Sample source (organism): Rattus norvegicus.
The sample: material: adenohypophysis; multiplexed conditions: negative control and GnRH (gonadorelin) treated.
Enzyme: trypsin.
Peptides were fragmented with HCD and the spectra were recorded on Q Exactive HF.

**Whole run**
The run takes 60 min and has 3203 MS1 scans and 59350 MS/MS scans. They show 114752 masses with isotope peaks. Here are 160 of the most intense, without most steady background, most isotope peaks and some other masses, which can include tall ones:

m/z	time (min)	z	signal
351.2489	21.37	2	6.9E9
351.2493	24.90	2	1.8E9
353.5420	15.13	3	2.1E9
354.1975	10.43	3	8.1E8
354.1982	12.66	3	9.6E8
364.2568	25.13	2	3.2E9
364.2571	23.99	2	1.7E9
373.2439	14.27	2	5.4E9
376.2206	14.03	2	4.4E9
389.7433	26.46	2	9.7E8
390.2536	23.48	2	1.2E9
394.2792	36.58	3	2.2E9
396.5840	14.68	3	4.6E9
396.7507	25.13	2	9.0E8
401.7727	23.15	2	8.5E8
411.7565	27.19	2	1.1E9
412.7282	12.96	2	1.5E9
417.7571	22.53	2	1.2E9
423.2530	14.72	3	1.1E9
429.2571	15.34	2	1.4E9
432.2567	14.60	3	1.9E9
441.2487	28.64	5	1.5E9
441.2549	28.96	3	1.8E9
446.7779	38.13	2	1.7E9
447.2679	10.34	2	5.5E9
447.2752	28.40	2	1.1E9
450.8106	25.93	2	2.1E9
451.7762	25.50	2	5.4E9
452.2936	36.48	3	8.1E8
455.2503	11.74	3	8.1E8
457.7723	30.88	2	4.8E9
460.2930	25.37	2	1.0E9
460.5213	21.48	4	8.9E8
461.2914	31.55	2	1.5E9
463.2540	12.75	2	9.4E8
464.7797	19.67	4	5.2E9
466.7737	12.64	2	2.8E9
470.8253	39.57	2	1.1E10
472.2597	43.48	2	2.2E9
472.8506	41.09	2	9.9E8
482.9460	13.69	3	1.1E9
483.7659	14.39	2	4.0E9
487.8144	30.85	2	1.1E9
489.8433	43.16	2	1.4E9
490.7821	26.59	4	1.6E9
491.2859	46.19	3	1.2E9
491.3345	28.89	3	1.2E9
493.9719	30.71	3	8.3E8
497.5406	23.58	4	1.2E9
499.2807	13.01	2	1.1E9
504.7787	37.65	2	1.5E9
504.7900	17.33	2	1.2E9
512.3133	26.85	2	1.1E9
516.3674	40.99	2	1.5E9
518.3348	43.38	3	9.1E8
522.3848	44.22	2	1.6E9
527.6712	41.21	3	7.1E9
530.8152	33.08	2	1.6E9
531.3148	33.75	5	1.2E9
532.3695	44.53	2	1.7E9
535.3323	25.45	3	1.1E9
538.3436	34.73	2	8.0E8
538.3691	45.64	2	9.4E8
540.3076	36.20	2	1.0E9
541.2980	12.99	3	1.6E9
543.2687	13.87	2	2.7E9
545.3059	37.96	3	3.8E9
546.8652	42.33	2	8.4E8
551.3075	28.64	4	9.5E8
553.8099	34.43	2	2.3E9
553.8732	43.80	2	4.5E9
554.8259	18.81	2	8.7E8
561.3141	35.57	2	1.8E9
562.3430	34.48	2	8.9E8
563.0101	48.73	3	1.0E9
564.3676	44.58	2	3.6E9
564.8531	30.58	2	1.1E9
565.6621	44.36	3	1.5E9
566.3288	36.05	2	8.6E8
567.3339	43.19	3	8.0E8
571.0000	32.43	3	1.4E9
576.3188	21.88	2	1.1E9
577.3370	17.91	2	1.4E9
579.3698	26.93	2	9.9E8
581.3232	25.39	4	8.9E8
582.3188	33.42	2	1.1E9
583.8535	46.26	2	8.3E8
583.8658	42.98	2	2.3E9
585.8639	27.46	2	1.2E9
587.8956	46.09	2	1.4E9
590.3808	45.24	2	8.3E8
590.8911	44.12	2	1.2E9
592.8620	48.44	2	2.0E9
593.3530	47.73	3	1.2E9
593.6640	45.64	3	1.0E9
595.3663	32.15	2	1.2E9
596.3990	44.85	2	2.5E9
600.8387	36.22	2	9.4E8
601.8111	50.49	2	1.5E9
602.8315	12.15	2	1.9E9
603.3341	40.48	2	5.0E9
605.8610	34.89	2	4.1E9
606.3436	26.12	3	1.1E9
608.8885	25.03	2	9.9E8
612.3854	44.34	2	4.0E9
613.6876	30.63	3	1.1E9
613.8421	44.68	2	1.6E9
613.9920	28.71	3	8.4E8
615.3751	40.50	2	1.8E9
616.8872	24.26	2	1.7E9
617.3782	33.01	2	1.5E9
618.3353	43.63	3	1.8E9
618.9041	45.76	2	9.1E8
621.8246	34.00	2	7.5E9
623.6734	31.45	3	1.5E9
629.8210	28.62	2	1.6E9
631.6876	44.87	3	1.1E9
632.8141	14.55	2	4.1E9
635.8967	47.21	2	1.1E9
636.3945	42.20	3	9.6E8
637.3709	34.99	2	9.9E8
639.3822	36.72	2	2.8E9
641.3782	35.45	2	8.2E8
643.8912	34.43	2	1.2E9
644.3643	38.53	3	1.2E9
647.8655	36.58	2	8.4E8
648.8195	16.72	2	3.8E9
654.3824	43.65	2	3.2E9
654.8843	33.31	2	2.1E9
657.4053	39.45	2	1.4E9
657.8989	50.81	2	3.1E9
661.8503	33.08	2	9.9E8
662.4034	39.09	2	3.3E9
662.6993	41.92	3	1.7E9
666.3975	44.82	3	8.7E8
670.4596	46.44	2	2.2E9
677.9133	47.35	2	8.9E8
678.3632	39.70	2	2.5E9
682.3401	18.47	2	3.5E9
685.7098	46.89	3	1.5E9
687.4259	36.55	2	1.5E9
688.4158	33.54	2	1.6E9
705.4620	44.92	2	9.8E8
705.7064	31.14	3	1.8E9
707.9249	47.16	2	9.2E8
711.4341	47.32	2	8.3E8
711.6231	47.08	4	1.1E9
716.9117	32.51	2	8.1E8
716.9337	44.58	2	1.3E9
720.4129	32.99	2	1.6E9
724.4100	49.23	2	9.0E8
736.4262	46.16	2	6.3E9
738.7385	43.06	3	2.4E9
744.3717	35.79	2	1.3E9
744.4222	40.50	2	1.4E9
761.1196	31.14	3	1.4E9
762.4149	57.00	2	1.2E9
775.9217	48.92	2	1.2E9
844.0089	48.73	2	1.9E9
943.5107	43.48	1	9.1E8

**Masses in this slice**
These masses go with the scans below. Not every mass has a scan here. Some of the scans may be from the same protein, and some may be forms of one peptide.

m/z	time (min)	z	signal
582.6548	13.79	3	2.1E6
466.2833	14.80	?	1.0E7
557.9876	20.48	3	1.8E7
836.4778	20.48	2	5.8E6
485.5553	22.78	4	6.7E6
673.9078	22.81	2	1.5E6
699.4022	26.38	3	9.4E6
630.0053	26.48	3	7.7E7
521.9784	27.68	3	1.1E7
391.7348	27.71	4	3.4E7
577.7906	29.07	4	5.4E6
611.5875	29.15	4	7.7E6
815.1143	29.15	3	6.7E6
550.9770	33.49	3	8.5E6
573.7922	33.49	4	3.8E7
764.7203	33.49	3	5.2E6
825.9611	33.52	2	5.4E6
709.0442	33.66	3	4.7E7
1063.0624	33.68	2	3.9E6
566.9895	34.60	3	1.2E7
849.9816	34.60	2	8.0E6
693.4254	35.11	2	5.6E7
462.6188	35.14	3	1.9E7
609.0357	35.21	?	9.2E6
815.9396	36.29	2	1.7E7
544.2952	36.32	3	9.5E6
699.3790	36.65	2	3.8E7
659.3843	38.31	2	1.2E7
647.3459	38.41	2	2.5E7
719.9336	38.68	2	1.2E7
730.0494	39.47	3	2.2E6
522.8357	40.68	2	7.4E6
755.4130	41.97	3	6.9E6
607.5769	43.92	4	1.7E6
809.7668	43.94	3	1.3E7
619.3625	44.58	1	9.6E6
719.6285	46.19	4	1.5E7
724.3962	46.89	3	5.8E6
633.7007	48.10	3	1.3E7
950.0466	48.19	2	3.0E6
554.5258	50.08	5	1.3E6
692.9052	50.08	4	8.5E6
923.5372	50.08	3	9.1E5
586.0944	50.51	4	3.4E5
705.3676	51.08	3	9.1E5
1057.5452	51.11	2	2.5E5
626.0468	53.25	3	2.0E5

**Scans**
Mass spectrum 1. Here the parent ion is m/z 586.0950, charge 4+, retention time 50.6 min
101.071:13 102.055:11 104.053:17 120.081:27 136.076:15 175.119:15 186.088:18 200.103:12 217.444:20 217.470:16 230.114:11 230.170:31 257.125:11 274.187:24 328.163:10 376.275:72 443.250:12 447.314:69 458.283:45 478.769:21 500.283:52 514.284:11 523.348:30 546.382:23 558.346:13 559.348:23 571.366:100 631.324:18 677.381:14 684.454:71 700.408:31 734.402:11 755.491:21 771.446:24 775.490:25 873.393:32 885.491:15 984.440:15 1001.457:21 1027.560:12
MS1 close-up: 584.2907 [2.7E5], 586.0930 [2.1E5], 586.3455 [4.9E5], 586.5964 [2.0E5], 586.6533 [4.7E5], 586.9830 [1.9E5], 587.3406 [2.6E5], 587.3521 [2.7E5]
Leading candidate: [TMT6plex]-LEDIANAALAANAVTQVAK[TMT6plex]
Reliability: strong
Also possible: none found
Protein: Sec1 family domain-containing protein 1 (Scfd1, Q62991)
Peak annotations:
y1 376.275
y2 447.314
b4 700.408
intact tag 230.170
y5 775.490
b5 771.446
y3 546.382
b6 885.491
imm. Q 101.071
b8 1027.560
int(ANA) 257.125
imm. E 102.055
int(ANAA) 328.163

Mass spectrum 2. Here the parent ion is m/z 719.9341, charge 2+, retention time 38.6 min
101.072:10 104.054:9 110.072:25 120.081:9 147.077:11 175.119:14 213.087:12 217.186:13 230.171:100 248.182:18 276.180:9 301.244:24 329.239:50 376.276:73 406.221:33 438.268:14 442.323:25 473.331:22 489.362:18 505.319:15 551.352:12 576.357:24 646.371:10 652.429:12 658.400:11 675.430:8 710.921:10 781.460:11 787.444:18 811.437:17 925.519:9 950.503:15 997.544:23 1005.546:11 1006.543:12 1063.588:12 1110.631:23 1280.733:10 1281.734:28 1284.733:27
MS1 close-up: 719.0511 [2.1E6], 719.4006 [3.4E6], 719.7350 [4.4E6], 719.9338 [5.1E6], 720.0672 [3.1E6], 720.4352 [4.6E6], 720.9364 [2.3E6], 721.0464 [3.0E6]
Leading candidate: [TMT6plex]-VISEEYIK[TMT6plex]
Reliability: very strong
Also possible: none found
Protein: Archaemetzincin-2 (Amz2, Q400C7)
Peak annotations:
intact tag 230.171
y1 376.276
b1 329.239
b2 442.323
a1 301.244
y6 997.544
y7 1110.631
b5 787.444
y2 489.362
b6 950.503
y3 652.429
b7 1063.588
y4 781.460
b4 658.400
prec-H2O++ 710.921

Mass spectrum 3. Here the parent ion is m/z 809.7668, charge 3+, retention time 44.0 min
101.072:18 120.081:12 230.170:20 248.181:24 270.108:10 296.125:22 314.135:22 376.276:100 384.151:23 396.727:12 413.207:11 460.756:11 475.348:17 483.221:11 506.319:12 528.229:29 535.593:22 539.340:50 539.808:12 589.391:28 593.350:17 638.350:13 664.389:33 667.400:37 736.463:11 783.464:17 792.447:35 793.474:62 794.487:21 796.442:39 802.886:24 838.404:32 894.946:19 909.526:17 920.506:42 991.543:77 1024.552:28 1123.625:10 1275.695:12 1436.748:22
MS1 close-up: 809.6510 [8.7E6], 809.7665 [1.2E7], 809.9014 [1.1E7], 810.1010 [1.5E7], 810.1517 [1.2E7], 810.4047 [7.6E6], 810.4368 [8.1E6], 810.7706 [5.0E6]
Leading candidate: [TMT6plex]-YISAQQAPSEVDLEQYK[TMT6plex]
Reliability: very strong
Also possible: none found
Protein: Sec1 family domain-containing protein 1 (Scfd1, Q62991)
Peak annotations:
y1 376.276
b7 991.543
y2 539.340
b6 920.506
y4 796.442
y3 667.400
b5 792.447
b4 664.389
int(PSEVD) 528.229
y6 1024.552
y10 1436.748
int(PSE) 314.135
int(PSE-H2O) 296.125
intact tag 230.170
imm. Q 101.072
b3 593.350
y5 909.526
b2 506.319
y7 1123.625

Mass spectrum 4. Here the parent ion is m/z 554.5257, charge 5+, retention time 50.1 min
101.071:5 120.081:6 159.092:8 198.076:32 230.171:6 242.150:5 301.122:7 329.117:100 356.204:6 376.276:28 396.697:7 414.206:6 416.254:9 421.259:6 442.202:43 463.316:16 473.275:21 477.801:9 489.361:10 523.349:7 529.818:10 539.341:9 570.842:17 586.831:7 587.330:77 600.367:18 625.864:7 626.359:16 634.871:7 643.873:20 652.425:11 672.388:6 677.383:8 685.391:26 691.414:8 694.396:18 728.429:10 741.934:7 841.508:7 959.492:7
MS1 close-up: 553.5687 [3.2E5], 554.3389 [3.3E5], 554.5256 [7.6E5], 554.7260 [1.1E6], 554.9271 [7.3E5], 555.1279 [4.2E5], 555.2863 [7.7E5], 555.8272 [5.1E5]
Leading candidate: [TMT6plex]-EK[TMT6plex]DNIDITLQWLIQHSK[TMT6plex]
Reliability: very strong
Also possible: none found
Protein: Similar to ADP-ribosylation factor-like 10B (Predicted) (Arl8a, A6ICE2)
Peak annotations:
b6++ 587.330
y1 376.276
b8-H2O++ 685.391
b4++ 473.275
b7++ 643.873
b8++ 694.396
y3 600.367
y7++ 570.842
y8-NH3++ 626.359
y4 728.429
b5++ 529.818
b3++ 416.254
y6++ 477.801
imm. W 159.092
y9++ 691.414
y8++ 634.871
y8-H2O++ 625.864
y5 841.508
y10++ 741.934
intact tag 230.171
y5++ 421.259
y4-NH3++ 356.204
imm. Q 101.071
int(LQ) 242.150

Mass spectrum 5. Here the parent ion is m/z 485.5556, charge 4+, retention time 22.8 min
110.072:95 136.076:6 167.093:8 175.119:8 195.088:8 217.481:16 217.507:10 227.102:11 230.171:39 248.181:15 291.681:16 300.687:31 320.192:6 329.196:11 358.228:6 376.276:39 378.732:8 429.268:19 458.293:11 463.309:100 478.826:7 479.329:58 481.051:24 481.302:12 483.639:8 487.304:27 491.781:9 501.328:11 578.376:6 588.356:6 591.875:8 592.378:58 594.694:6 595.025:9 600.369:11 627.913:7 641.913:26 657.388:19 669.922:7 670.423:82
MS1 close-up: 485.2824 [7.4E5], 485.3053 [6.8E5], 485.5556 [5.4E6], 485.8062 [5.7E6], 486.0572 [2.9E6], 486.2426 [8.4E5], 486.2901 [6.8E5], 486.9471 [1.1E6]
Leading candidate: [TMT6plex]-TVAVK[TMT6plex]PEVGHSK[TMT6plex]
Reliability: very strong
Also possible: none found
Protein: PHD finger protein 3 (Phf3, D3ZKI5)
Peak annotations:
y2 463.309
imm. H 110.072
b9++ 670.423
b7++ 592.378
b5++ 479.329
intact tag 230.171
y1 376.276
y3++ 300.687
b8++ 641.913
prec-H2O++++ 481.051
y4 657.388
y3-H2O++ 291.681
prec-NH3++++ 481.302
y3 600.369
b3 501.328
int(PE) 227.102
y4++ 329.196
y7++ 491.781
y5++ 378.732
int(GH) 195.088
int(GH-CO) 167.093
y4-H2O++ 320.192

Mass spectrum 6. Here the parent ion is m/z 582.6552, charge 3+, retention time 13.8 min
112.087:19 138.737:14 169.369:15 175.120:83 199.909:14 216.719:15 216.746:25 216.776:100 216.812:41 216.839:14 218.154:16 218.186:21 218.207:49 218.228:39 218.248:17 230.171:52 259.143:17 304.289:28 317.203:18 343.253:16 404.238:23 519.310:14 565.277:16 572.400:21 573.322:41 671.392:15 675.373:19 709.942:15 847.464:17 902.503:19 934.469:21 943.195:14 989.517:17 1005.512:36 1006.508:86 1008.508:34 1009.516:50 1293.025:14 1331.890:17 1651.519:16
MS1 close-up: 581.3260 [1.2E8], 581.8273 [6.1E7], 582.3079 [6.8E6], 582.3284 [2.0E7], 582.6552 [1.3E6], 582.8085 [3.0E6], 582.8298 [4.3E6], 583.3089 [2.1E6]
Leading candidate: unassigned

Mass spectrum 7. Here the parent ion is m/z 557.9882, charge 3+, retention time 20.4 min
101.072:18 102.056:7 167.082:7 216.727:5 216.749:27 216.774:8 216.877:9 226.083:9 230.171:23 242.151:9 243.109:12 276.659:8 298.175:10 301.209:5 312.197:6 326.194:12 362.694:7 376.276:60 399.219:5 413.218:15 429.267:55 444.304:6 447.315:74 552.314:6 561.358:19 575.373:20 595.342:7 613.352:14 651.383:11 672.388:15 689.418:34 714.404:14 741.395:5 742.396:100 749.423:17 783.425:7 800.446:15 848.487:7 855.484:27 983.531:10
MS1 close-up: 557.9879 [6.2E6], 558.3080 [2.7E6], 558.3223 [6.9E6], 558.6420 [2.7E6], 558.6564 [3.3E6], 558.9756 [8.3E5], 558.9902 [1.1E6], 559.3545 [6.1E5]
Leading candidate: [TMT6plex]-AQPSEIQNQAK[TMT6plex]
Reliability: very strong
Also possible: none found
Protein: Apolipoprotein A-II (Apoa2, P04638)
Peak annotations:
b5 742.396
y2 447.315
y1 376.276
b2 429.267
y4 689.418
b6 855.484
intact tag 230.171
y3 575.373
imm. Q 101.072
y5-NH3 800.446
y4-NH3 672.388
a5 714.404
b4 613.352
int(QN) 243.109
b7 983.531
int(IQ) 242.151
imm. E 102.056
b4-H2O 595.342
prec-NH3+++ 552.314
b1 301.209

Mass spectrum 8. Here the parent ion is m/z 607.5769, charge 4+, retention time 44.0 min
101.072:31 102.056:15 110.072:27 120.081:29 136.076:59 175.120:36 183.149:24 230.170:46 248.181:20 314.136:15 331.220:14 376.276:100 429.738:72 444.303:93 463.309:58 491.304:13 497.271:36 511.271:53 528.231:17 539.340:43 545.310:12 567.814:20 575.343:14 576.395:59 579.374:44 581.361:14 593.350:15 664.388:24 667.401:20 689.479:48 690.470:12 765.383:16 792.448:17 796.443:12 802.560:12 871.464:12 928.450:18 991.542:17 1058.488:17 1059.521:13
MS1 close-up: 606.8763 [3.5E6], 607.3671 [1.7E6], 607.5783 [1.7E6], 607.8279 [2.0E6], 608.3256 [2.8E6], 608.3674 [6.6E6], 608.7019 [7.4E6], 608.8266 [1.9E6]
Same neutral mass as scan 3, in a different charge state and at about the same time. Shared peaks include scan 3's b3, b4, b5, b7, y1, y2, y3 and y4.
Leading candidate: [TMT6plex]-YISAQQAPSEVDLEQYK[TMT6plex]
Reliability: very strong
Also possible: none found
Protein: Sec1 family domain-containing protein 1 (Scfd1, Q62991)
Peak annotations:
y1 376.276
imm. Y 136.076
intact tag 230.170
y2 539.340
imm. Q 101.072
b4 664.388
y3 667.401
int(PSEVD) 528.231
b5 792.448
b7 991.542
imm. E 102.056
int(PSE) 314.136
b3 593.350
b3-H2O 575.343
y4 796.443

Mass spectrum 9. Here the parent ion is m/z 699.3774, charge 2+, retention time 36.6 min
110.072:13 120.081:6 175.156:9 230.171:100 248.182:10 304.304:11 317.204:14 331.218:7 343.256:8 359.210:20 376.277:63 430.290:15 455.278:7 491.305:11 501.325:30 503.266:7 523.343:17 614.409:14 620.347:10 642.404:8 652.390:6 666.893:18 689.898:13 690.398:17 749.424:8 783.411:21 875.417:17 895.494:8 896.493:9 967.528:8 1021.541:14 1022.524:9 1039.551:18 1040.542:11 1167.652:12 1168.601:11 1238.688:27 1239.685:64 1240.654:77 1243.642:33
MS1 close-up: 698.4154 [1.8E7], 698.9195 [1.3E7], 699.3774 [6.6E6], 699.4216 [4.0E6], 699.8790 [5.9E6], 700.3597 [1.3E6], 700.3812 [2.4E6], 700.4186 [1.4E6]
Leading candidate: [TMT6plex]-EGSGWEFK[TMT6plex]
Reliability: very strong
Also possible: none found
Protein: Thiamine-triphosphatase (Thtpa, Q8CGV7)
Peak annotations:
intact tag 230.171
y1 376.277
b1 359.210
y7 1039.551
y2 523.343
b6 875.417
y7-H2O 1021.541
y7-NH3 1022.524
y5 895.494
a1 331.218
b3 503.266
y3 652.390
imm. F 120.081

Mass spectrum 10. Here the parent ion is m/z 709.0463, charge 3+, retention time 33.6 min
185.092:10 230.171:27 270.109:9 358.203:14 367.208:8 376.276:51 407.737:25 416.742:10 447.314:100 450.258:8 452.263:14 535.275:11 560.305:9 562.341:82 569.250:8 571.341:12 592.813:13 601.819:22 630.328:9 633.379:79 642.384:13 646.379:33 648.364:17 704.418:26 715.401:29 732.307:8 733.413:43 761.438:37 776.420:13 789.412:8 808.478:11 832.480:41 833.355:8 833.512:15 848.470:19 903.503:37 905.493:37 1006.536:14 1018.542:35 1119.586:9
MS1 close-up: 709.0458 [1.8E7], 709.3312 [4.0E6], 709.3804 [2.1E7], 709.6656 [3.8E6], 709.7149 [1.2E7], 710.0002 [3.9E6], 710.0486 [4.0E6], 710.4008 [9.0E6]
Leading candidate: [TMT6plex]-YGPVSVADTTGSGAADAK[TMT6plex]
Reliability: very strong
Also possible: none found
Protein: Elongation factor 1-beta (Eef1b2, A6IPG1)
Peak annotations:
y2 447.314
y3 562.341
y4 633.379
y1 376.276
b5 733.413
b6 832.480
y8 905.493
y6 761.438
b8 1018.542
b4 646.379
b5-H2O 715.401
intact tag 230.171
y5 704.418
y7 848.470
y9 1006.536
b9 1119.586
b2 450.258

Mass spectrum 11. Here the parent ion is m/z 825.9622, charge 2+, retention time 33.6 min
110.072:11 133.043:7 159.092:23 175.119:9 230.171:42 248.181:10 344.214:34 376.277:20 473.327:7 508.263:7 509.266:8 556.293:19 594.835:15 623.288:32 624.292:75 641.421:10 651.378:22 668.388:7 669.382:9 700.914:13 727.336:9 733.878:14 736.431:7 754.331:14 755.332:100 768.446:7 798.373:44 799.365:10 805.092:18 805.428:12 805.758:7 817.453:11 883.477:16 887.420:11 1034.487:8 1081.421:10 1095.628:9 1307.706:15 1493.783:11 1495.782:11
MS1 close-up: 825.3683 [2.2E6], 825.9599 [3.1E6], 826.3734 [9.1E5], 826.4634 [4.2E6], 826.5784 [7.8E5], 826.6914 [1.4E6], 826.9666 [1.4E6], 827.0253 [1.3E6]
Leading candidate: [TMT6plex]-NPDLVSQYEK[TMT6plex]
Reliability: very strong
Also possible: none found
Protein: Archaemetzincin-2 (Amz2, Q400C7)
Peak annotations:
intact tag 230.171
b1 344.214
y1 376.277
b3 556.293
y5 883.477
y9 1307.706
prec-NH3++ 817.453
b4 669.382
y7 1095.628
b5 768.446
y3 668.388

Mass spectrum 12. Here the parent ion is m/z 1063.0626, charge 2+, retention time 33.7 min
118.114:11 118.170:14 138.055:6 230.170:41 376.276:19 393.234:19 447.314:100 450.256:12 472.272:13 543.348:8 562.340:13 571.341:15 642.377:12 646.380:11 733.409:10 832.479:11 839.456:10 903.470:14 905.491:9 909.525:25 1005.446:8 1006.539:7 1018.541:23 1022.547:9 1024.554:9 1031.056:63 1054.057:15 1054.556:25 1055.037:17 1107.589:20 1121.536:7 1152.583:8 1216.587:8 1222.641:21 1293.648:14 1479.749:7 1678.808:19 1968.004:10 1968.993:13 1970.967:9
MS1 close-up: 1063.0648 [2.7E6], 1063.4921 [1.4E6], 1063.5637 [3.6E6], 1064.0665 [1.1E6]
Same neutral mass as scan 10, in a different charge state and at about the same time. The peaks in common include scan 10's b5, b6, b8, y1, y2, y3, y8 and y9.
Leading candidate: [TMT6plex]-YGPVSVADTTGSGAADAK[TMT6plex]
Reliability: very strong
Also possible: none found
Protein: Elongation factor 1-beta (Eef1b2, A6IPG1)
Peak annotations:
y2 447.314
intact tag 230.170
prec-NH3++ 1054.556
b8 1018.541
y10 1107.589
b16 1678.808
b1 393.234
y1 376.276
prec-H2O++ 1054.057
y12 1293.648
y3 562.340
b2 450.256
b6 832.479
b4 646.380
b5 733.409
y8 905.491
y14 1479.749
y9 1006.539

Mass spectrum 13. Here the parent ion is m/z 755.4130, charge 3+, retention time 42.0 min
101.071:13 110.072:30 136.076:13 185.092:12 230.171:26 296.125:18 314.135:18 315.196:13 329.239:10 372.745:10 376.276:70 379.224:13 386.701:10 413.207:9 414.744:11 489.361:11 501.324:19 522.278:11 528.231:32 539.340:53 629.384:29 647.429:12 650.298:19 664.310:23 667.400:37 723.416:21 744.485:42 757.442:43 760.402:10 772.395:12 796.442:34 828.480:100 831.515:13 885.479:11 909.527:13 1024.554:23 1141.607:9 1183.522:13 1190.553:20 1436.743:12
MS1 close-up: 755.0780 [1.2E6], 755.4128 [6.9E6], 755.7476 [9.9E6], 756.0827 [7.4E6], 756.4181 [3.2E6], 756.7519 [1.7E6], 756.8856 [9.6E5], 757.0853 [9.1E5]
Against scan 8, this peptide measures about 163.06 Da lighter. The peaks in common include that scan's y1, y2, y3 and y4. Moved by the same mass: scan 8's b4 to 501.324 (b3 here), b5 to 629.384 (b4 here), b7 to 828.480 (b6 here).
Leading candidate: [TMT6plex]-ISAQQAPSEVDLEQYK[TMT6plex]
Reliability: very strong
Also possible: none found
Protein: Sec1 family domain-containing protein 1 (Scfd1, Q62991)
Peak annotations:
b6 828.480
y1 376.276
y2 539.340
b5 757.442
y3 667.400
y4 796.442
int(PSEVD) 528.231
b4 629.384
intact tag 230.171
y6 1024.554
b3 501.324
int(PSE-H2O) 296.125
int(PSE) 314.135
imm. Q 101.071
imm. Y 136.076
y5 909.527
int(PS) 185.092
y10 1436.743
b9 1141.607
int(PSEV) 413.207

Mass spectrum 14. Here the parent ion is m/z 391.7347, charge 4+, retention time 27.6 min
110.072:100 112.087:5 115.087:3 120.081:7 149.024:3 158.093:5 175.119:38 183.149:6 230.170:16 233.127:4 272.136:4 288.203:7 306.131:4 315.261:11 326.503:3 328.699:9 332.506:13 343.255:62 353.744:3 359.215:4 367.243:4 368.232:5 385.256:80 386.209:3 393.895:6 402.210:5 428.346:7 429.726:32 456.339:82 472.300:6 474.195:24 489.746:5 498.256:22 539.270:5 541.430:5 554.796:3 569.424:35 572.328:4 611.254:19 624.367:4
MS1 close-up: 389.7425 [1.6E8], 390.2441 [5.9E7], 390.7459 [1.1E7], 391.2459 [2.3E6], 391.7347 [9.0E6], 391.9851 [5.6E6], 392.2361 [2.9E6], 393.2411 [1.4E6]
Leading candidate: [TMT6plex]-LLLHSDRDPIR
Reliability: very strong
Also possible: none found
Protein: Sec1 family domain-containing protein 1 (Scfd1, Q62991)
Peak annotations:
imm. H 110.072
b2 456.339
y3 385.256
b1 343.255
y1 175.119
b3 569.424
y7++ 429.726
int(SDRD) 474.195
y8++ 498.256
intact tag 230.170
y8+++ 332.506
a1 315.261
y5++ 328.699
a2 428.346
y2 288.203
b8+++ 393.895
imm. R-NH3 112.087
y1-NH3 158.093
a3 541.430
y3-NH3 368.232
y8-NH3++ 489.746
y3-H2O 367.243
int(DR) 272.136
y9++ 554.796
y6++ 386.209
b4++ 353.744

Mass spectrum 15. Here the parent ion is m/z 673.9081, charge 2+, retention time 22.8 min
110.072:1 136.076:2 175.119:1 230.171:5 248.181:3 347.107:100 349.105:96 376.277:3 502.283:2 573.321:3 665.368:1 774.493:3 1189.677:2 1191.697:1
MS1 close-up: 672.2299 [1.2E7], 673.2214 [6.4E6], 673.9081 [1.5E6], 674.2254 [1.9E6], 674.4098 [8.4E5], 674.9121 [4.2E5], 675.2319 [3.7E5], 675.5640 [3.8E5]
Leading candidate: [TMT6plex]-SNAAPLSTK[TMT6plex]
Reliability: strong
Also possible: none found
Protein: PHD finger protein 3 (Phf3, D3ZKI5)
Peak annotations:
intact tag 230.171
b4 573.321
y5 774.493
y1 376.277
b3 502.283

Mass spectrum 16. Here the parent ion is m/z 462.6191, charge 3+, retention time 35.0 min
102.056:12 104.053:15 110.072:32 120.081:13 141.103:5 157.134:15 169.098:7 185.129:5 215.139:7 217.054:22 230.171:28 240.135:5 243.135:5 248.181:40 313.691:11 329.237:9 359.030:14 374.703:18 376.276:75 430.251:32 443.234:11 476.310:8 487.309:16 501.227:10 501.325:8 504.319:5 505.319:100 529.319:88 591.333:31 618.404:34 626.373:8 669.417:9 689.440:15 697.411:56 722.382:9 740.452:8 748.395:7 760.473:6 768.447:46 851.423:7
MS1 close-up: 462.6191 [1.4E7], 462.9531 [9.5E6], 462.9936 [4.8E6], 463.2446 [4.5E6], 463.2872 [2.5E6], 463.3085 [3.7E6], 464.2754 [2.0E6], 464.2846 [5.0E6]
Leading candidate: [TMT6plex]-AEVPAALEK[TMT6plex]
Reliability: very strong
Also possible: none found
Protein: Thiamine-triphosphatase (Thtpa, Q8CGV7)
Peak annotations:
y2 505.319
b3 529.319
y1 376.276
b5 697.411
b6 768.447
y3 618.404
b2 430.251
intact tag 230.171
y2-H2O 487.309
int(AL-CO) 157.134
y4 689.440
imm. E 102.056
a5 669.417
b4 626.373
a6 740.452
a3 501.325
int(LE-CO) 215.139
int(PA) 169.098
y5 760.473
int(PA-CO) 141.103
int(LE) 243.135
int(AL) 185.129
int(PAA) 240.135

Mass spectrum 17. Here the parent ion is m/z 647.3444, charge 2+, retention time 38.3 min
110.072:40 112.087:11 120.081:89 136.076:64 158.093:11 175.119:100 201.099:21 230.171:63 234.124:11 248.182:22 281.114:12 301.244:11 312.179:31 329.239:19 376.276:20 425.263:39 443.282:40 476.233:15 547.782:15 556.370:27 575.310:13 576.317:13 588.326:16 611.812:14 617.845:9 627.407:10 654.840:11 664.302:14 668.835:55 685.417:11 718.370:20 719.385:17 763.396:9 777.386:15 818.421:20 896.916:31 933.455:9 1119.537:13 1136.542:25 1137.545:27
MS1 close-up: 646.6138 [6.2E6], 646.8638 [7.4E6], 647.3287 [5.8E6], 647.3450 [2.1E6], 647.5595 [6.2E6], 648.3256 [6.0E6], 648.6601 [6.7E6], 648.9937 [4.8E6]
Leading candidate: [TMT6plex]-VMDTSWVAR
Reliability: moderate
Also possible: none found
Protein: Rho GTPase-activating protein 44 (Arhgap44, F1LQX4), if the peptide is right
Peak annotations:
y1 175.119
intact tag 230.171
b1 329.239
y6 719.385
b3 575.310
a1 301.244
imm. R-NH3 112.087
y1-NH3 158.093

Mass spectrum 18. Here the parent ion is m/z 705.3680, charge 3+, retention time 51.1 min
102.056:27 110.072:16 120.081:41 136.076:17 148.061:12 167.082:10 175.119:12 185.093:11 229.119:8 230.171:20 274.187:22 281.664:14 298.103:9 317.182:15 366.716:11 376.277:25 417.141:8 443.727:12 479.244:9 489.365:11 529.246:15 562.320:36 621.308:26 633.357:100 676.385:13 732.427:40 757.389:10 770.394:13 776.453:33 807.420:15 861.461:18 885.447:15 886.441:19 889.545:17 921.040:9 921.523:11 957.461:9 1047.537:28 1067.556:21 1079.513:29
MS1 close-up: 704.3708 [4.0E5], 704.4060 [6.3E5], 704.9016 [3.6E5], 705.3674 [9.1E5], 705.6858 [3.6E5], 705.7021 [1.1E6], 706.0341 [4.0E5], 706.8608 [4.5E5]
Leading candidate: [TMT6plex]-GFQAVEADPSLLQHMLE
Reliability: very strong
Also possible: none found
Protein: CASP2 and RIPK1 domain containing adaptor with death domain (Cradd, A0ABK0LEC5)
Peak annotations:
b4 633.357
imm. F 120.081
b5 732.427
b3 562.320
b8 1047.537
imm. E 102.056
y9 1067.556
intact tag 230.171
b6 861.461
imm. H 110.072
y4 529.246
int(PSLLQH) 676.385
y6 770.394
y1 148.061
int(PS) 185.093
int(PS-H2O) 167.082
int(VE) 229.119

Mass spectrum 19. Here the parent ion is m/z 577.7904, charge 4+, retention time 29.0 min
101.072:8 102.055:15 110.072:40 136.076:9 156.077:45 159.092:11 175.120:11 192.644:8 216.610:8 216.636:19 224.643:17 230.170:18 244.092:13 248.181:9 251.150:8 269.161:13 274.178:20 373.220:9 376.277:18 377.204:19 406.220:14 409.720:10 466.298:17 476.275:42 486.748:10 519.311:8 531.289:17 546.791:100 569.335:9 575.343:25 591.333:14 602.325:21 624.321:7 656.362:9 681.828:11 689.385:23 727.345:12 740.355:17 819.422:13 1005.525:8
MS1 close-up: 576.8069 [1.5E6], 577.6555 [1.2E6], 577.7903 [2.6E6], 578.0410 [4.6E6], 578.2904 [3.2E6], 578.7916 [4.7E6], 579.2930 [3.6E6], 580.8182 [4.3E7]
Leading candidate: [TMT6plex]-M[Oxidation]VVNEGADGGQSVYHIHLH
Reliability: very strong
Also possible: none found
Protein: Adenosine 5'-monophosphoramidase HINT1 (Hint1, P62959)
Peak annotations:
y1 156.077
b2 476.275
imm. H 110.072
b3 575.343
b4 689.385
b1 377.204
intact tag 230.170
imm. E 102.055
y3 406.220
int(NE) 244.092
y2 269.161
y6 819.422
y12++ 681.828
y3+++ 136.076
y5 656.362
y2-H2O 251.150
imm. Q 101.072
y8 1005.525
y11++ 624.321

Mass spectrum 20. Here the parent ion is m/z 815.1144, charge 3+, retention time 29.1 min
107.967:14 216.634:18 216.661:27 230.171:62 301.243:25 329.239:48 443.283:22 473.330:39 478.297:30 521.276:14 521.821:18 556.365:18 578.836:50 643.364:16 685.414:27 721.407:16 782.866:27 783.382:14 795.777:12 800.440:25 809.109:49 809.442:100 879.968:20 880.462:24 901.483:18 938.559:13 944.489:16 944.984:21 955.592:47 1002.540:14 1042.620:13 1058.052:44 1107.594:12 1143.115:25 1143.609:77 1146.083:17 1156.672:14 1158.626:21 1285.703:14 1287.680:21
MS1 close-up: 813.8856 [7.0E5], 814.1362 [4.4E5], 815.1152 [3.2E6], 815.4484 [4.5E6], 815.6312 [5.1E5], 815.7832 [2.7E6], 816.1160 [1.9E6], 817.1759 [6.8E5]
Leading candidate: [TMT6plex]-VNLEESTGVENSPTGARPK[TMT6plex]
Reliability: very strong
Also possible: none found
Protein: Sec1 family domain-containing protein 1 (Scfd1, Q62991)
Peak annotations:
prec-NH3+++ 809.442
intact tag 230.171
y9++ 578.836
prec-H2O+++ 809.109
b1 329.239
y7 955.592
y18++ 1058.052
y2 473.330
y7++ 478.297
b4 685.414
a1 301.243
y15++ isotope 880.462
b2 443.283
y16++ isotope 944.984
b9 1158.626
b10 1287.680
y15++ 879.968
y8++ 521.821
b6 901.483
b3 556.365
y12++ 721.407
y10++ 643.364
y16++ 944.489
y9 1156.672
y10 1285.703
b7 1002.540
y8 1042.620
y7-NH3 938.559

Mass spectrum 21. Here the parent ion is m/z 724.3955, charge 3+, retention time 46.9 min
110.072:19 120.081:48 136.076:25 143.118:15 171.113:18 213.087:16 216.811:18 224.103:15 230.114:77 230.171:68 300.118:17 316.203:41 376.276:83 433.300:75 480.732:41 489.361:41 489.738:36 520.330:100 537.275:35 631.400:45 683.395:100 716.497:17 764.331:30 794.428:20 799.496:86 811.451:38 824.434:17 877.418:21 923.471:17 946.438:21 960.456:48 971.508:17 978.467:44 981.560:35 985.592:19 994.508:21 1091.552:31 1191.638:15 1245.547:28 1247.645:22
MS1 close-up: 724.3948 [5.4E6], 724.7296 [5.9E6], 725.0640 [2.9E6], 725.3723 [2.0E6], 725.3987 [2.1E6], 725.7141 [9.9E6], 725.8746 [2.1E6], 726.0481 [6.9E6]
Leading candidate: [TMT6plex]-EEM[Oxidation]ELTLVGLQYSGK[TMT6plex]
Reliability: very strong
Also possible: none found
Protein: Similar to ADP-ribosylation factor-like 10B (Predicted) (Arl8a, A6ICE2)
Peak annotations:
y4 683.395
y3 520.330
y1 376.276
y2 433.300
intact tag 230.171
b6-H2O 960.456
b6 978.467
y5 811.451
y7 981.560
b7 1091.552
b4 764.331
imm. Y 136.076
b9 1247.645
b5 877.418
y5-NH3 794.428
int(GL) 171.113
int(GL-CO) 143.118

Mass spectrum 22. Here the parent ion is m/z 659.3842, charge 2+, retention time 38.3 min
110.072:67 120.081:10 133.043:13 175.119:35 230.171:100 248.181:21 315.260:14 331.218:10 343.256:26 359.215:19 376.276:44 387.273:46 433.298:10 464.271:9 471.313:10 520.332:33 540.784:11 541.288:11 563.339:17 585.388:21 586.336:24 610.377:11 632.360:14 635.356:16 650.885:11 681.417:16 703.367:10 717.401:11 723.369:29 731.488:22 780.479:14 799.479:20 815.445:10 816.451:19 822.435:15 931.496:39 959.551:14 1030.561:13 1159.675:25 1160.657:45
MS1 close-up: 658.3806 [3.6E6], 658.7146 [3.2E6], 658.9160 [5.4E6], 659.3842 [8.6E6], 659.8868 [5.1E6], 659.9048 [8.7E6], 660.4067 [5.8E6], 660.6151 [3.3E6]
Leading candidate: [TMT6plex]-ESLTGVDVLR
Reliability: very strong
Also possible: none found
Protein: Dihydroxyacetone phosphate acyltransferase (Gnpat, Q9ES71)
Peak annotations:
intact tag 230.171
y3 387.273
b7 931.496
y1 175.119
b1 359.215
y9 959.551
b8 1030.561
b5 717.401
a1 331.218
Likely also present: [TMT6plex]-TNEQIHQLVAAYK[TMT6plex] (3+, m/z 658.38): y1 376.276, y3 610.377, y4 681.417, y5 780.479, b5 815.445

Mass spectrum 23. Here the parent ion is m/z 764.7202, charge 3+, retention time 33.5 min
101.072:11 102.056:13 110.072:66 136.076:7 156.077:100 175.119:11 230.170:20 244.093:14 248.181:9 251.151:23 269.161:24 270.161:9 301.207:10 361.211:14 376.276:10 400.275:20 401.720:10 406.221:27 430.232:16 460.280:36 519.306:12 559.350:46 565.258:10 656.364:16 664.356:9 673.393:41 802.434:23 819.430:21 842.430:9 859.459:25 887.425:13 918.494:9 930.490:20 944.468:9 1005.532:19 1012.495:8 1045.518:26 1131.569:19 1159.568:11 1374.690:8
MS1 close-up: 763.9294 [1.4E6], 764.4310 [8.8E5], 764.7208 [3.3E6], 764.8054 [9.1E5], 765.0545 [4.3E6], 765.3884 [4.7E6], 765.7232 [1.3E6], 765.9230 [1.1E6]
Relative to scan 19, this peptide measures about 15.99 Da lighter. The peaks in common include that scan's y1, y2, y3, y5, y6 and y8. Moved by the same mass: scan 19's b1 to 361.211, b2 to 460.280, b3 to 559.350, b4 to 673.393.
Leading candidate: [TMT6plex]-MVVNEGADGGQSVYHIHLH
Reliability: very strong
Also possible: none found
Protein: Adenosine 5'-monophosphoramidase HINT1 (Hint1, P62959)
Peak annotations:
y1 156.077
imm. H 110.072
b3 559.350
b4 673.393
b2 460.280
y3 406.221
b8 1045.518
b6 859.459
y2 269.161
b5 802.434
y2-H2O 251.151
y6 819.430
b7 930.490
intact tag 230.170
y8 1005.532
a10 1131.569
y5 656.364
int(NE) 244.093
b1 361.211
b15++ 887.425
imm. E 102.056
y4 519.306
b10 1159.568
imm. Q 101.072
b6-NH3 842.430
y7 918.494
b17++ 1012.495
imm. Y 136.076

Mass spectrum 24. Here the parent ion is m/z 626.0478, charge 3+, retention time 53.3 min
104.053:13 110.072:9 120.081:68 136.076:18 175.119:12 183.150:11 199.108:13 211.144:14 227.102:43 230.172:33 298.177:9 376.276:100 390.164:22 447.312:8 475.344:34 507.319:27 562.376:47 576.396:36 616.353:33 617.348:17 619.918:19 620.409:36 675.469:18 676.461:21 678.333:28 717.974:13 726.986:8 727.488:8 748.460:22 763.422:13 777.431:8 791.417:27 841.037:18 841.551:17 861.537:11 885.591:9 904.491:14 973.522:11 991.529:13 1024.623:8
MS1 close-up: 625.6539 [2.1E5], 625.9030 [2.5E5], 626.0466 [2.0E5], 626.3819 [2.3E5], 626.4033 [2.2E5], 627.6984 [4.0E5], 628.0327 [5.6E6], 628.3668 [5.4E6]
Leading candidate: [TMT6plex]-FGQ[Deamidated]DIISPLLSVK[TMT6plex]
Reliability: strong
Also possible: none found
Protein: Sec1 family domain-containing protein 1 (Scfd1, Q62991)
Peak annotations:
y1 376.276
imm. F 120.081
y3 562.376
y2 475.344
intact tag 230.172
b4 678.333
b5 791.417
y4 675.469
int(PL) 211.144
b6 904.491
a5 763.422
b7 991.529
int(PL-CO) 183.150
b7-H2O 973.522
int(ISP) 298.177
y6 885.591

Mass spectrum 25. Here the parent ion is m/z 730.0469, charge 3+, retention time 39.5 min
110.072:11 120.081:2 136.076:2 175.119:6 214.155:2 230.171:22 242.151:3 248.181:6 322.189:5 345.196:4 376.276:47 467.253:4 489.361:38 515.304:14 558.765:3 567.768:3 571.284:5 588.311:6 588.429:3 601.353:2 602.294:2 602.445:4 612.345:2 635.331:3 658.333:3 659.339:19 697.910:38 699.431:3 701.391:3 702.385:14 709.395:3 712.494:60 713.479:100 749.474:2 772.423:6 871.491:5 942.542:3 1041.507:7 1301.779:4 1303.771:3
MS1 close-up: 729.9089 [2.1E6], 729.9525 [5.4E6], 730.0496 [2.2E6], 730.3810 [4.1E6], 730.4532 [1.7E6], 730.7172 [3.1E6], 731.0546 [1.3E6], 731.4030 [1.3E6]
Leading candidate: [TMT6plex]-GIDPPHSLTPEMIPPSDR
Reliability: strong
Also possible: none found
Protein: Epidermal growth factor receptor substrate 15 (Eps15, A7BFV9)
Peak annotations:
intact tag 230.171
b3 515.304
imm. H 110.072
y9 1041.507
y1 175.119
y5 571.284
b7++ 467.253

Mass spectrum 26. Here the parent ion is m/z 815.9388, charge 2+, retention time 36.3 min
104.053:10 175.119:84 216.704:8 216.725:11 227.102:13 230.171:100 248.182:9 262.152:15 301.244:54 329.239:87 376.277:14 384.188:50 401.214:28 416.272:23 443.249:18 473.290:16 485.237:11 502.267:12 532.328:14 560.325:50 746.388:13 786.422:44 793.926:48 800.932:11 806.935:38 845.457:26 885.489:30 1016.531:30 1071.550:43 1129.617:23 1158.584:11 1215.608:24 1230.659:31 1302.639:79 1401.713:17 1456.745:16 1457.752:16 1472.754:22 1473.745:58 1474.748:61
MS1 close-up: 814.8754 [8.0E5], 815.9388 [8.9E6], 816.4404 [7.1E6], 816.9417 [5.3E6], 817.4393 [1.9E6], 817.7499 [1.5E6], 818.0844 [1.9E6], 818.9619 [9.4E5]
Leading candidate: [TMT6plex]-VSGSPEVMLTPER
Reliability: very strong
Also possible: none found
Protein: D-2-hydroxyglutarate dehydrogenase, mitochondrial (D2hgdh, P84850)
Peak annotations:
intact tag 230.171
b1 329.239
y1 175.119
y12 1302.639
a1 301.244
b4 560.325
y3-NH3 384.188
b6 786.422
y9 1071.550
prec-H2O++ 806.935
b10 1230.659
b7 885.489
b8 1016.531
y3 401.214
y7 845.457
y11 1215.608
b9 1129.617
b2 416.272
b3 473.290
a4 532.328
int(PE) 227.102
y6 746.388
y4 502.267
y10 1158.584
y4-NH3 485.237
imm. M 104.053

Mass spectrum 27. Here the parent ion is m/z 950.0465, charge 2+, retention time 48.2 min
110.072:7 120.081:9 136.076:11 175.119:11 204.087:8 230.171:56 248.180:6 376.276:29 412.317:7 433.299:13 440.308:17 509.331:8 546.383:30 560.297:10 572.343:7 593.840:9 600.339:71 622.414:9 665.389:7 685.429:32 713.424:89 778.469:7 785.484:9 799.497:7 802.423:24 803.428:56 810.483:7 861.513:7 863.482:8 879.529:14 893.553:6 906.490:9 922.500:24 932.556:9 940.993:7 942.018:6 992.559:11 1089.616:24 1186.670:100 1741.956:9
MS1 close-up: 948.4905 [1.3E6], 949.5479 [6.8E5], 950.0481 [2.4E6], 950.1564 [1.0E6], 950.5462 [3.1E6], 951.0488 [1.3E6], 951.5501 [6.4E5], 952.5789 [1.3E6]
Leading candidate: [TMT6plex]-PIC[Carbamidomethyl]IPPPYADLGK[TMT6plex]
Reliability: very strong
Also possible: none found
Protein: Non-selective voltage-gated ion channel VDAC2 (Vdac2, P81155)
Peak annotations:
y9 1186.670
b4 713.424
b3 600.339
intact tag 230.171
a4 685.429
y3 546.383
y1 376.276
y8 1089.616
b2 440.308
y2 433.299
imm. Y 136.076
y7 992.559
y9++ 593.840
a3 572.343
a2 412.317
b5 810.483

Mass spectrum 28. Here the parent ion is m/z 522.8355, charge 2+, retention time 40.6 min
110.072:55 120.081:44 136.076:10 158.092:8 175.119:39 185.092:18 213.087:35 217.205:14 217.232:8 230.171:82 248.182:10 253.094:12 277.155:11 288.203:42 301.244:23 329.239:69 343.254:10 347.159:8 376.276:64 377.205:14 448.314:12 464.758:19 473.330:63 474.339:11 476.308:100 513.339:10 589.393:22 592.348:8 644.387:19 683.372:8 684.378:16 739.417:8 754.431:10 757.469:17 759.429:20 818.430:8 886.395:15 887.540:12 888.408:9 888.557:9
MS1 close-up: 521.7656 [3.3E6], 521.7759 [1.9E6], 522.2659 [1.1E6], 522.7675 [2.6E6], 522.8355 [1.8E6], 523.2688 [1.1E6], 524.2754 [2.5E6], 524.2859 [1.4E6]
Leading candidate: [TMT6plex]-VVSELLR
Reliability: weak
Also possible: [TMT6plex]-VSDILLR - very weak; [TMT6plex]-LEATLIR - very weak
Different peptides fit this precursor.
Protein: Dihydroxyacetone phosphate acyltransferase (Gnpat, Q9ES71), if the peptide is right
Peak annotations for the first candidate:
intact tag 230.171
b1 329.239
y2 288.203
y1 175.119
a1 301.244
b4 644.387
b5 757.469
y1-NH3 158.092

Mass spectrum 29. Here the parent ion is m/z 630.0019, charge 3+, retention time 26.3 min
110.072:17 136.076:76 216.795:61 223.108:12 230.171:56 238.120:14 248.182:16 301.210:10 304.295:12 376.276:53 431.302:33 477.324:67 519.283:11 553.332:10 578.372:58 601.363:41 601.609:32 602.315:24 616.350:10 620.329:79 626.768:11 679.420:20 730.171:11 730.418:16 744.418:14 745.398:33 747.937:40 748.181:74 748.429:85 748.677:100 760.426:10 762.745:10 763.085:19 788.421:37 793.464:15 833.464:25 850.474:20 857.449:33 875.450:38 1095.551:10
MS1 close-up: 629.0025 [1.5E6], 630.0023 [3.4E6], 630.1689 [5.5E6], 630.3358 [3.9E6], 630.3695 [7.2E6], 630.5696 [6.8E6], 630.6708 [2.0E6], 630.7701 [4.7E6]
Leading candidate: [TMT6plex]-MASTPASYGNTTTK[TMT6plex]
Reliability: very strong
Also possible: none found
Protein: Sec1 family domain-containing protein 1 (Scfd1, Q62991)
Peak annotations:
b4 620.329
imm. Y 136.076
y2 477.324
y3 578.372
intact tag 230.171
y1 376.276
b7 875.450
b6 788.421
b7-H2O 857.449
y6-NH3 833.464
b4-H2O 602.315
y4 679.420
y5 793.464
b3 519.283
a6 760.426

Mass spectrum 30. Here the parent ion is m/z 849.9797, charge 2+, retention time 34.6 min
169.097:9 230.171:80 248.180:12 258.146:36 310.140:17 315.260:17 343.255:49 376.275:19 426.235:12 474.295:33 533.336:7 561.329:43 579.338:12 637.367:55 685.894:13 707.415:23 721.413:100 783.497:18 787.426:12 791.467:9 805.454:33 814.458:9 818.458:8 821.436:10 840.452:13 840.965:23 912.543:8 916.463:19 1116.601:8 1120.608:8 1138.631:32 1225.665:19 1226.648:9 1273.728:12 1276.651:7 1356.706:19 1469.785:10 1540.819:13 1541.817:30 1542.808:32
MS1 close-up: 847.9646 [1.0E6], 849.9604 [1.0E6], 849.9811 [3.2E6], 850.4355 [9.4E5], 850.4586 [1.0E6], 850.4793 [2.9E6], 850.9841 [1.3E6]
Leading candidate: [TMT6plex]-LMSPEEK[TMT6plex]PAPAA
Reliability: very strong
Also possible: none found
Protein: Apolipoprotein A-II (Apoa2, P04638)
Peak annotations:
b9++ 721.413
intact tag 230.171
b7++ 637.367
b1 343.255
b3 561.329
y3 258.146
b11++ 805.454
b2 474.295
y9 1138.631
y10 1225.665
y11 1356.706
b6 916.463
y6 783.497
a1 315.260
b8++ 685.894
y5 426.235
b5 787.426
b7 1273.728
int(PA) 169.097
y7 912.543
a3 533.336

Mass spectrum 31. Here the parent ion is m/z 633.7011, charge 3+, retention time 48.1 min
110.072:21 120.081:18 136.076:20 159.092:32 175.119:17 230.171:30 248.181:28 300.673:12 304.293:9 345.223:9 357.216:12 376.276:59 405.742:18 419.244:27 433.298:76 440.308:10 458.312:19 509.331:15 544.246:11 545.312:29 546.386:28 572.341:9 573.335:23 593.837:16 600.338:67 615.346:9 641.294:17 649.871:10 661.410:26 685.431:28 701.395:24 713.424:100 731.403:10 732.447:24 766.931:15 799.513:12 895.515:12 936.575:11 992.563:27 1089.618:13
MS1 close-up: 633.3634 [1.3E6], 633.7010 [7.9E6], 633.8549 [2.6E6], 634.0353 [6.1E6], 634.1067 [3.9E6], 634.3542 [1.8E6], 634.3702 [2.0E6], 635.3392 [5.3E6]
The same neutral mass as scan 27, at another charge and at about the same time. Recurring here: scan 27's b3, b4, y1, y2, y3, y7, y8 and y9++.
Leading candidate: [TMT6plex]-PIC[Carbamidomethyl]IPPPYADLGK[TMT6plex]
Reliability: very strong
Also possible: none found
Protein: Non-selective voltage-gated ion channel VDAC2 (Vdac2, P81155)
Peak annotations:
b4 713.424
y2 433.298
b3 600.338
y1 376.276
intact tag 230.171
y8++ 545.312
y3 546.386
a4 685.431
y7 992.563
y4 661.410
y5 732.447
imm. Y 136.076
int(PPPYAD) 641.294
y9++ 593.837
y8 1089.618
y6 895.515
int(PPYAD) 544.246
b2 440.308
a3 572.341

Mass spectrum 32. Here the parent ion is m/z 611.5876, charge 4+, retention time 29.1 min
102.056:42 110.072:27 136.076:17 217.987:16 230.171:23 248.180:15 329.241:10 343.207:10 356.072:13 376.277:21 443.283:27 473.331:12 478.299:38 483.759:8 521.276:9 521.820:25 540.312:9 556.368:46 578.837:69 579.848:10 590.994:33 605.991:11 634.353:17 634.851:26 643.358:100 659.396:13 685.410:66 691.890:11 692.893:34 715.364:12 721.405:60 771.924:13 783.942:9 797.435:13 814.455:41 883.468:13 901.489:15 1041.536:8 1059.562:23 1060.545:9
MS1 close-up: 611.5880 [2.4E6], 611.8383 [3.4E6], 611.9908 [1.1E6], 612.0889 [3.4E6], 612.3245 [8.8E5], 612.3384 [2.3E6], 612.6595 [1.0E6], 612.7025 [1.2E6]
Same neutral mass as scan 20, at another charge and at about the same time. The peaks in common include that scan's b4, b6, y2, y7++, y8++, y9++, y10++ and y12++.
Leading candidate: [TMT6plex]-VNLEESTGVENSPTGARPK[TMT6plex]
Reliability: very strong
Also possible: none found
Protein: Sec1 family domain-containing protein 1 (Scfd1, Q62991)
Peak annotations:
y10++ 643.358
y9++ 578.837
b4 685.410
y12++ 721.405
b3 556.368
imm. E 102.056
b5 814.455
y7++ 478.299
y11++ 692.893
b2 443.283
y10-NH3++ 634.851
y8++ 521.820
intact tag 230.171
b8 1059.562
y1 376.277
y10-H2O++ 634.353
b6 901.489
b5-NH3 797.435
y13++ 771.924
b6-H2O 883.468
y2 473.331
b1 329.241
b8-H2O 1041.536

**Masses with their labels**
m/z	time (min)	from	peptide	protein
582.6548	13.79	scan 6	unlabelled	-
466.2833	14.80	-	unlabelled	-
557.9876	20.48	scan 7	[TMT6plex]-AQPSEIQNQAK[TMT6plex]	Apoa2
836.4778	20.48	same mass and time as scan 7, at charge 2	[TMT6plex]-AQPSEIQNQAK[TMT6plex]	Apoa2
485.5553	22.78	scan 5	[TMT6plex]-TVAVK[TMT6plex]PEVGHSK[TMT6plex]	Phf3
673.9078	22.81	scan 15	[TMT6plex]-SNAAPLSTK[TMT6plex]	Phf3
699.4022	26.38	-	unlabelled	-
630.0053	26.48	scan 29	[TMT6plex]-MASTPASYGNTTTK[TMT6plex]	Scfd1
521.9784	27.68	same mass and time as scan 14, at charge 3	[TMT6plex]-LLLHSDRDPIR	Scfd1
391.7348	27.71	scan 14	[TMT6plex]-LLLHSDRDPIR	Scfd1
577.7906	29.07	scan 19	[TMT6plex]-M[Oxidation]VVNEGADGGQSVYHIHLH	Hint1
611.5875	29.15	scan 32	[TMT6plex]-VNLEESTGVENSPTGARPK[TMT6plex]	Scfd1
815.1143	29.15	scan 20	[TMT6plex]-VNLEESTGVENSPTGARPK[TMT6plex]	Scfd1
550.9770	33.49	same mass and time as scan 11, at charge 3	[TMT6plex]-NPDLVSQYEK[TMT6plex]	Amz2
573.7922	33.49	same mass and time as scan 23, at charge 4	[TMT6plex]-MVVNEGADGGQSVYHIHLH	Hint1
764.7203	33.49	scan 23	[TMT6plex]-MVVNEGADGGQSVYHIHLH	Hint1
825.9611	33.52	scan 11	[TMT6plex]-NPDLVSQYEK[TMT6plex]	Amz2
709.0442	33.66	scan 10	[TMT6plex]-YGPVSVADTTGSGAADAK[TMT6plex]	Eef1b2
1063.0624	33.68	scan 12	[TMT6plex]-YGPVSVADTTGSGAADAK[TMT6plex]	Eef1b2
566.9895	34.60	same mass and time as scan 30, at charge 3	[TMT6plex]-LMSPEEK[TMT6plex]PAPAA	Apoa2
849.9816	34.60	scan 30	[TMT6plex]-LMSPEEK[TMT6plex]PAPAA	Apoa2
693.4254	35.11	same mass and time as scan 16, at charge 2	[TMT6plex]-AEVPAALEK[TMT6plex]	Thtpa
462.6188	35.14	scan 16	[TMT6plex]-AEVPAALEK[TMT6plex]	Thtpa
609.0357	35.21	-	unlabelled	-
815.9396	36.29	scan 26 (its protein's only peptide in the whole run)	[TMT6plex]-VSGSPEVMLTPER	D2hgdh (rests on one peptide)
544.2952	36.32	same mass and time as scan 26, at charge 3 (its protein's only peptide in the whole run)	[TMT6plex]-VSGSPEVMLTPER	D2hgdh (rests on one peptide)
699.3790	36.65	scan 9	[TMT6plex]-EGSGWEFK[TMT6plex]	Thtpa
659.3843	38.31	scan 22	[TMT6plex]-ESLTGVDVLR	Gnpat
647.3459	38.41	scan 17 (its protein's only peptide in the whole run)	[TMT6plex]-VMDTSWVAR (uncertain)	Arhgap44, if the peptide is right (rests on one peptide)
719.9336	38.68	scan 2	[TMT6plex]-VISEEYIK[TMT6plex]	Amz2
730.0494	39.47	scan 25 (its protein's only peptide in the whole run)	[TMT6plex]-GIDPPHSLTPEMIPPSDR	Eps15 (rests on one peptide)
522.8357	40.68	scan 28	[TMT6plex]-VVSELLR (uncertain)	Gnpat, if the peptide is right
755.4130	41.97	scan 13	[TMT6plex]-ISAQQAPSEVDLEQYK[TMT6plex]	Scfd1
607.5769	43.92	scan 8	[TMT6plex]-YISAQQAPSEVDLEQYK[TMT6plex]	Scfd1
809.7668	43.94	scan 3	[TMT6plex]-YISAQQAPSEVDLEQYK[TMT6plex]	Scfd1
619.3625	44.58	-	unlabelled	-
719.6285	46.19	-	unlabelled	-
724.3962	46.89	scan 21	[TMT6plex]-EEM[Oxidation]ELTLVGLQYSGK[TMT6plex]	Arl8a
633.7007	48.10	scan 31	[TMT6plex]-PIC[Carbamidomethyl]IPPPYADLGK[TMT6plex]	Vdac2
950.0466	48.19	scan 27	[TMT6plex]-PIC[Carbamidomethyl]IPPPYADLGK[TMT6plex]	Vdac2
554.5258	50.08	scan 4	[TMT6plex]-EK[TMT6plex]DNIDITLQWLIQHSK[TMT6plex]	Arl8a
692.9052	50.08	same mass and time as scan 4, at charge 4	[TMT6plex]-EK[TMT6plex]DNIDITLQWLIQHSK[TMT6plex]	Arl8a
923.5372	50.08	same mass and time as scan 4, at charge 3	[TMT6plex]-EK[TMT6plex]DNIDITLQWLIQHSK[TMT6plex]	Arl8a
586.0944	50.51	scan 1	[TMT6plex]-LEDIANAALAANAVTQVAK[TMT6plex]	Scfd1
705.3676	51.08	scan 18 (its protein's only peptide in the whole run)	[TMT6plex]-GFQAVEADPSLLQHMLE	Cradd (rests on one peptide)
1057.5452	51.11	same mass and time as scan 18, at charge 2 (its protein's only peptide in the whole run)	[TMT6plex]-GFQAVEADPSLLQHMLE	Cradd (rests on one peptide)
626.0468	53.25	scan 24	[TMT6plex]-FGQ[Deamidated]DIISPLLSVK[TMT6plex]	Scfd1

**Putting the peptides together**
- Scans 1, 3, 8, 13, 14, 20, 24, 29 and 32: 7 peptides of Sec1 family domain-containing protein 1 (Scfd1, Q62991). These scans cover residues 46-58, 69-79, 122-140, 287-305, 456-472 and 497-510 of its 637 residues.
- Scans 2 and 11: 2 peptides of Archaemetzincin-2 (Amz2, Q400C7). These scans cover residues 19-28 and 102-109 of its 359 residues.
- Scans 4 and 21: 2 peptides of Similar to ADP-ribosylation factor-like 10B (Predicted) (Arl8a, A6ICE2). These scans cover residues 19-33 and 166-182 of its 186 residues.
- Scans 5 and 15: 2 peptides of PHD finger protein 3 (Phf3, D3ZKI5). These scans cover residues 150-158 and 487-498 of its 2020 residues.
- Scans 7 and 30: 2 peptides of Apolipoprotein A-II (Apoa2, P04638). These scans cover residues 52-62 and 90-101 of its 102 residues.
- Scans 9 and 16: 2 peptides of Thiamine-triphosphatase (Thtpa, Q8CGV7). These scans cover residues 58-65 and 166-174 of its 224 residues.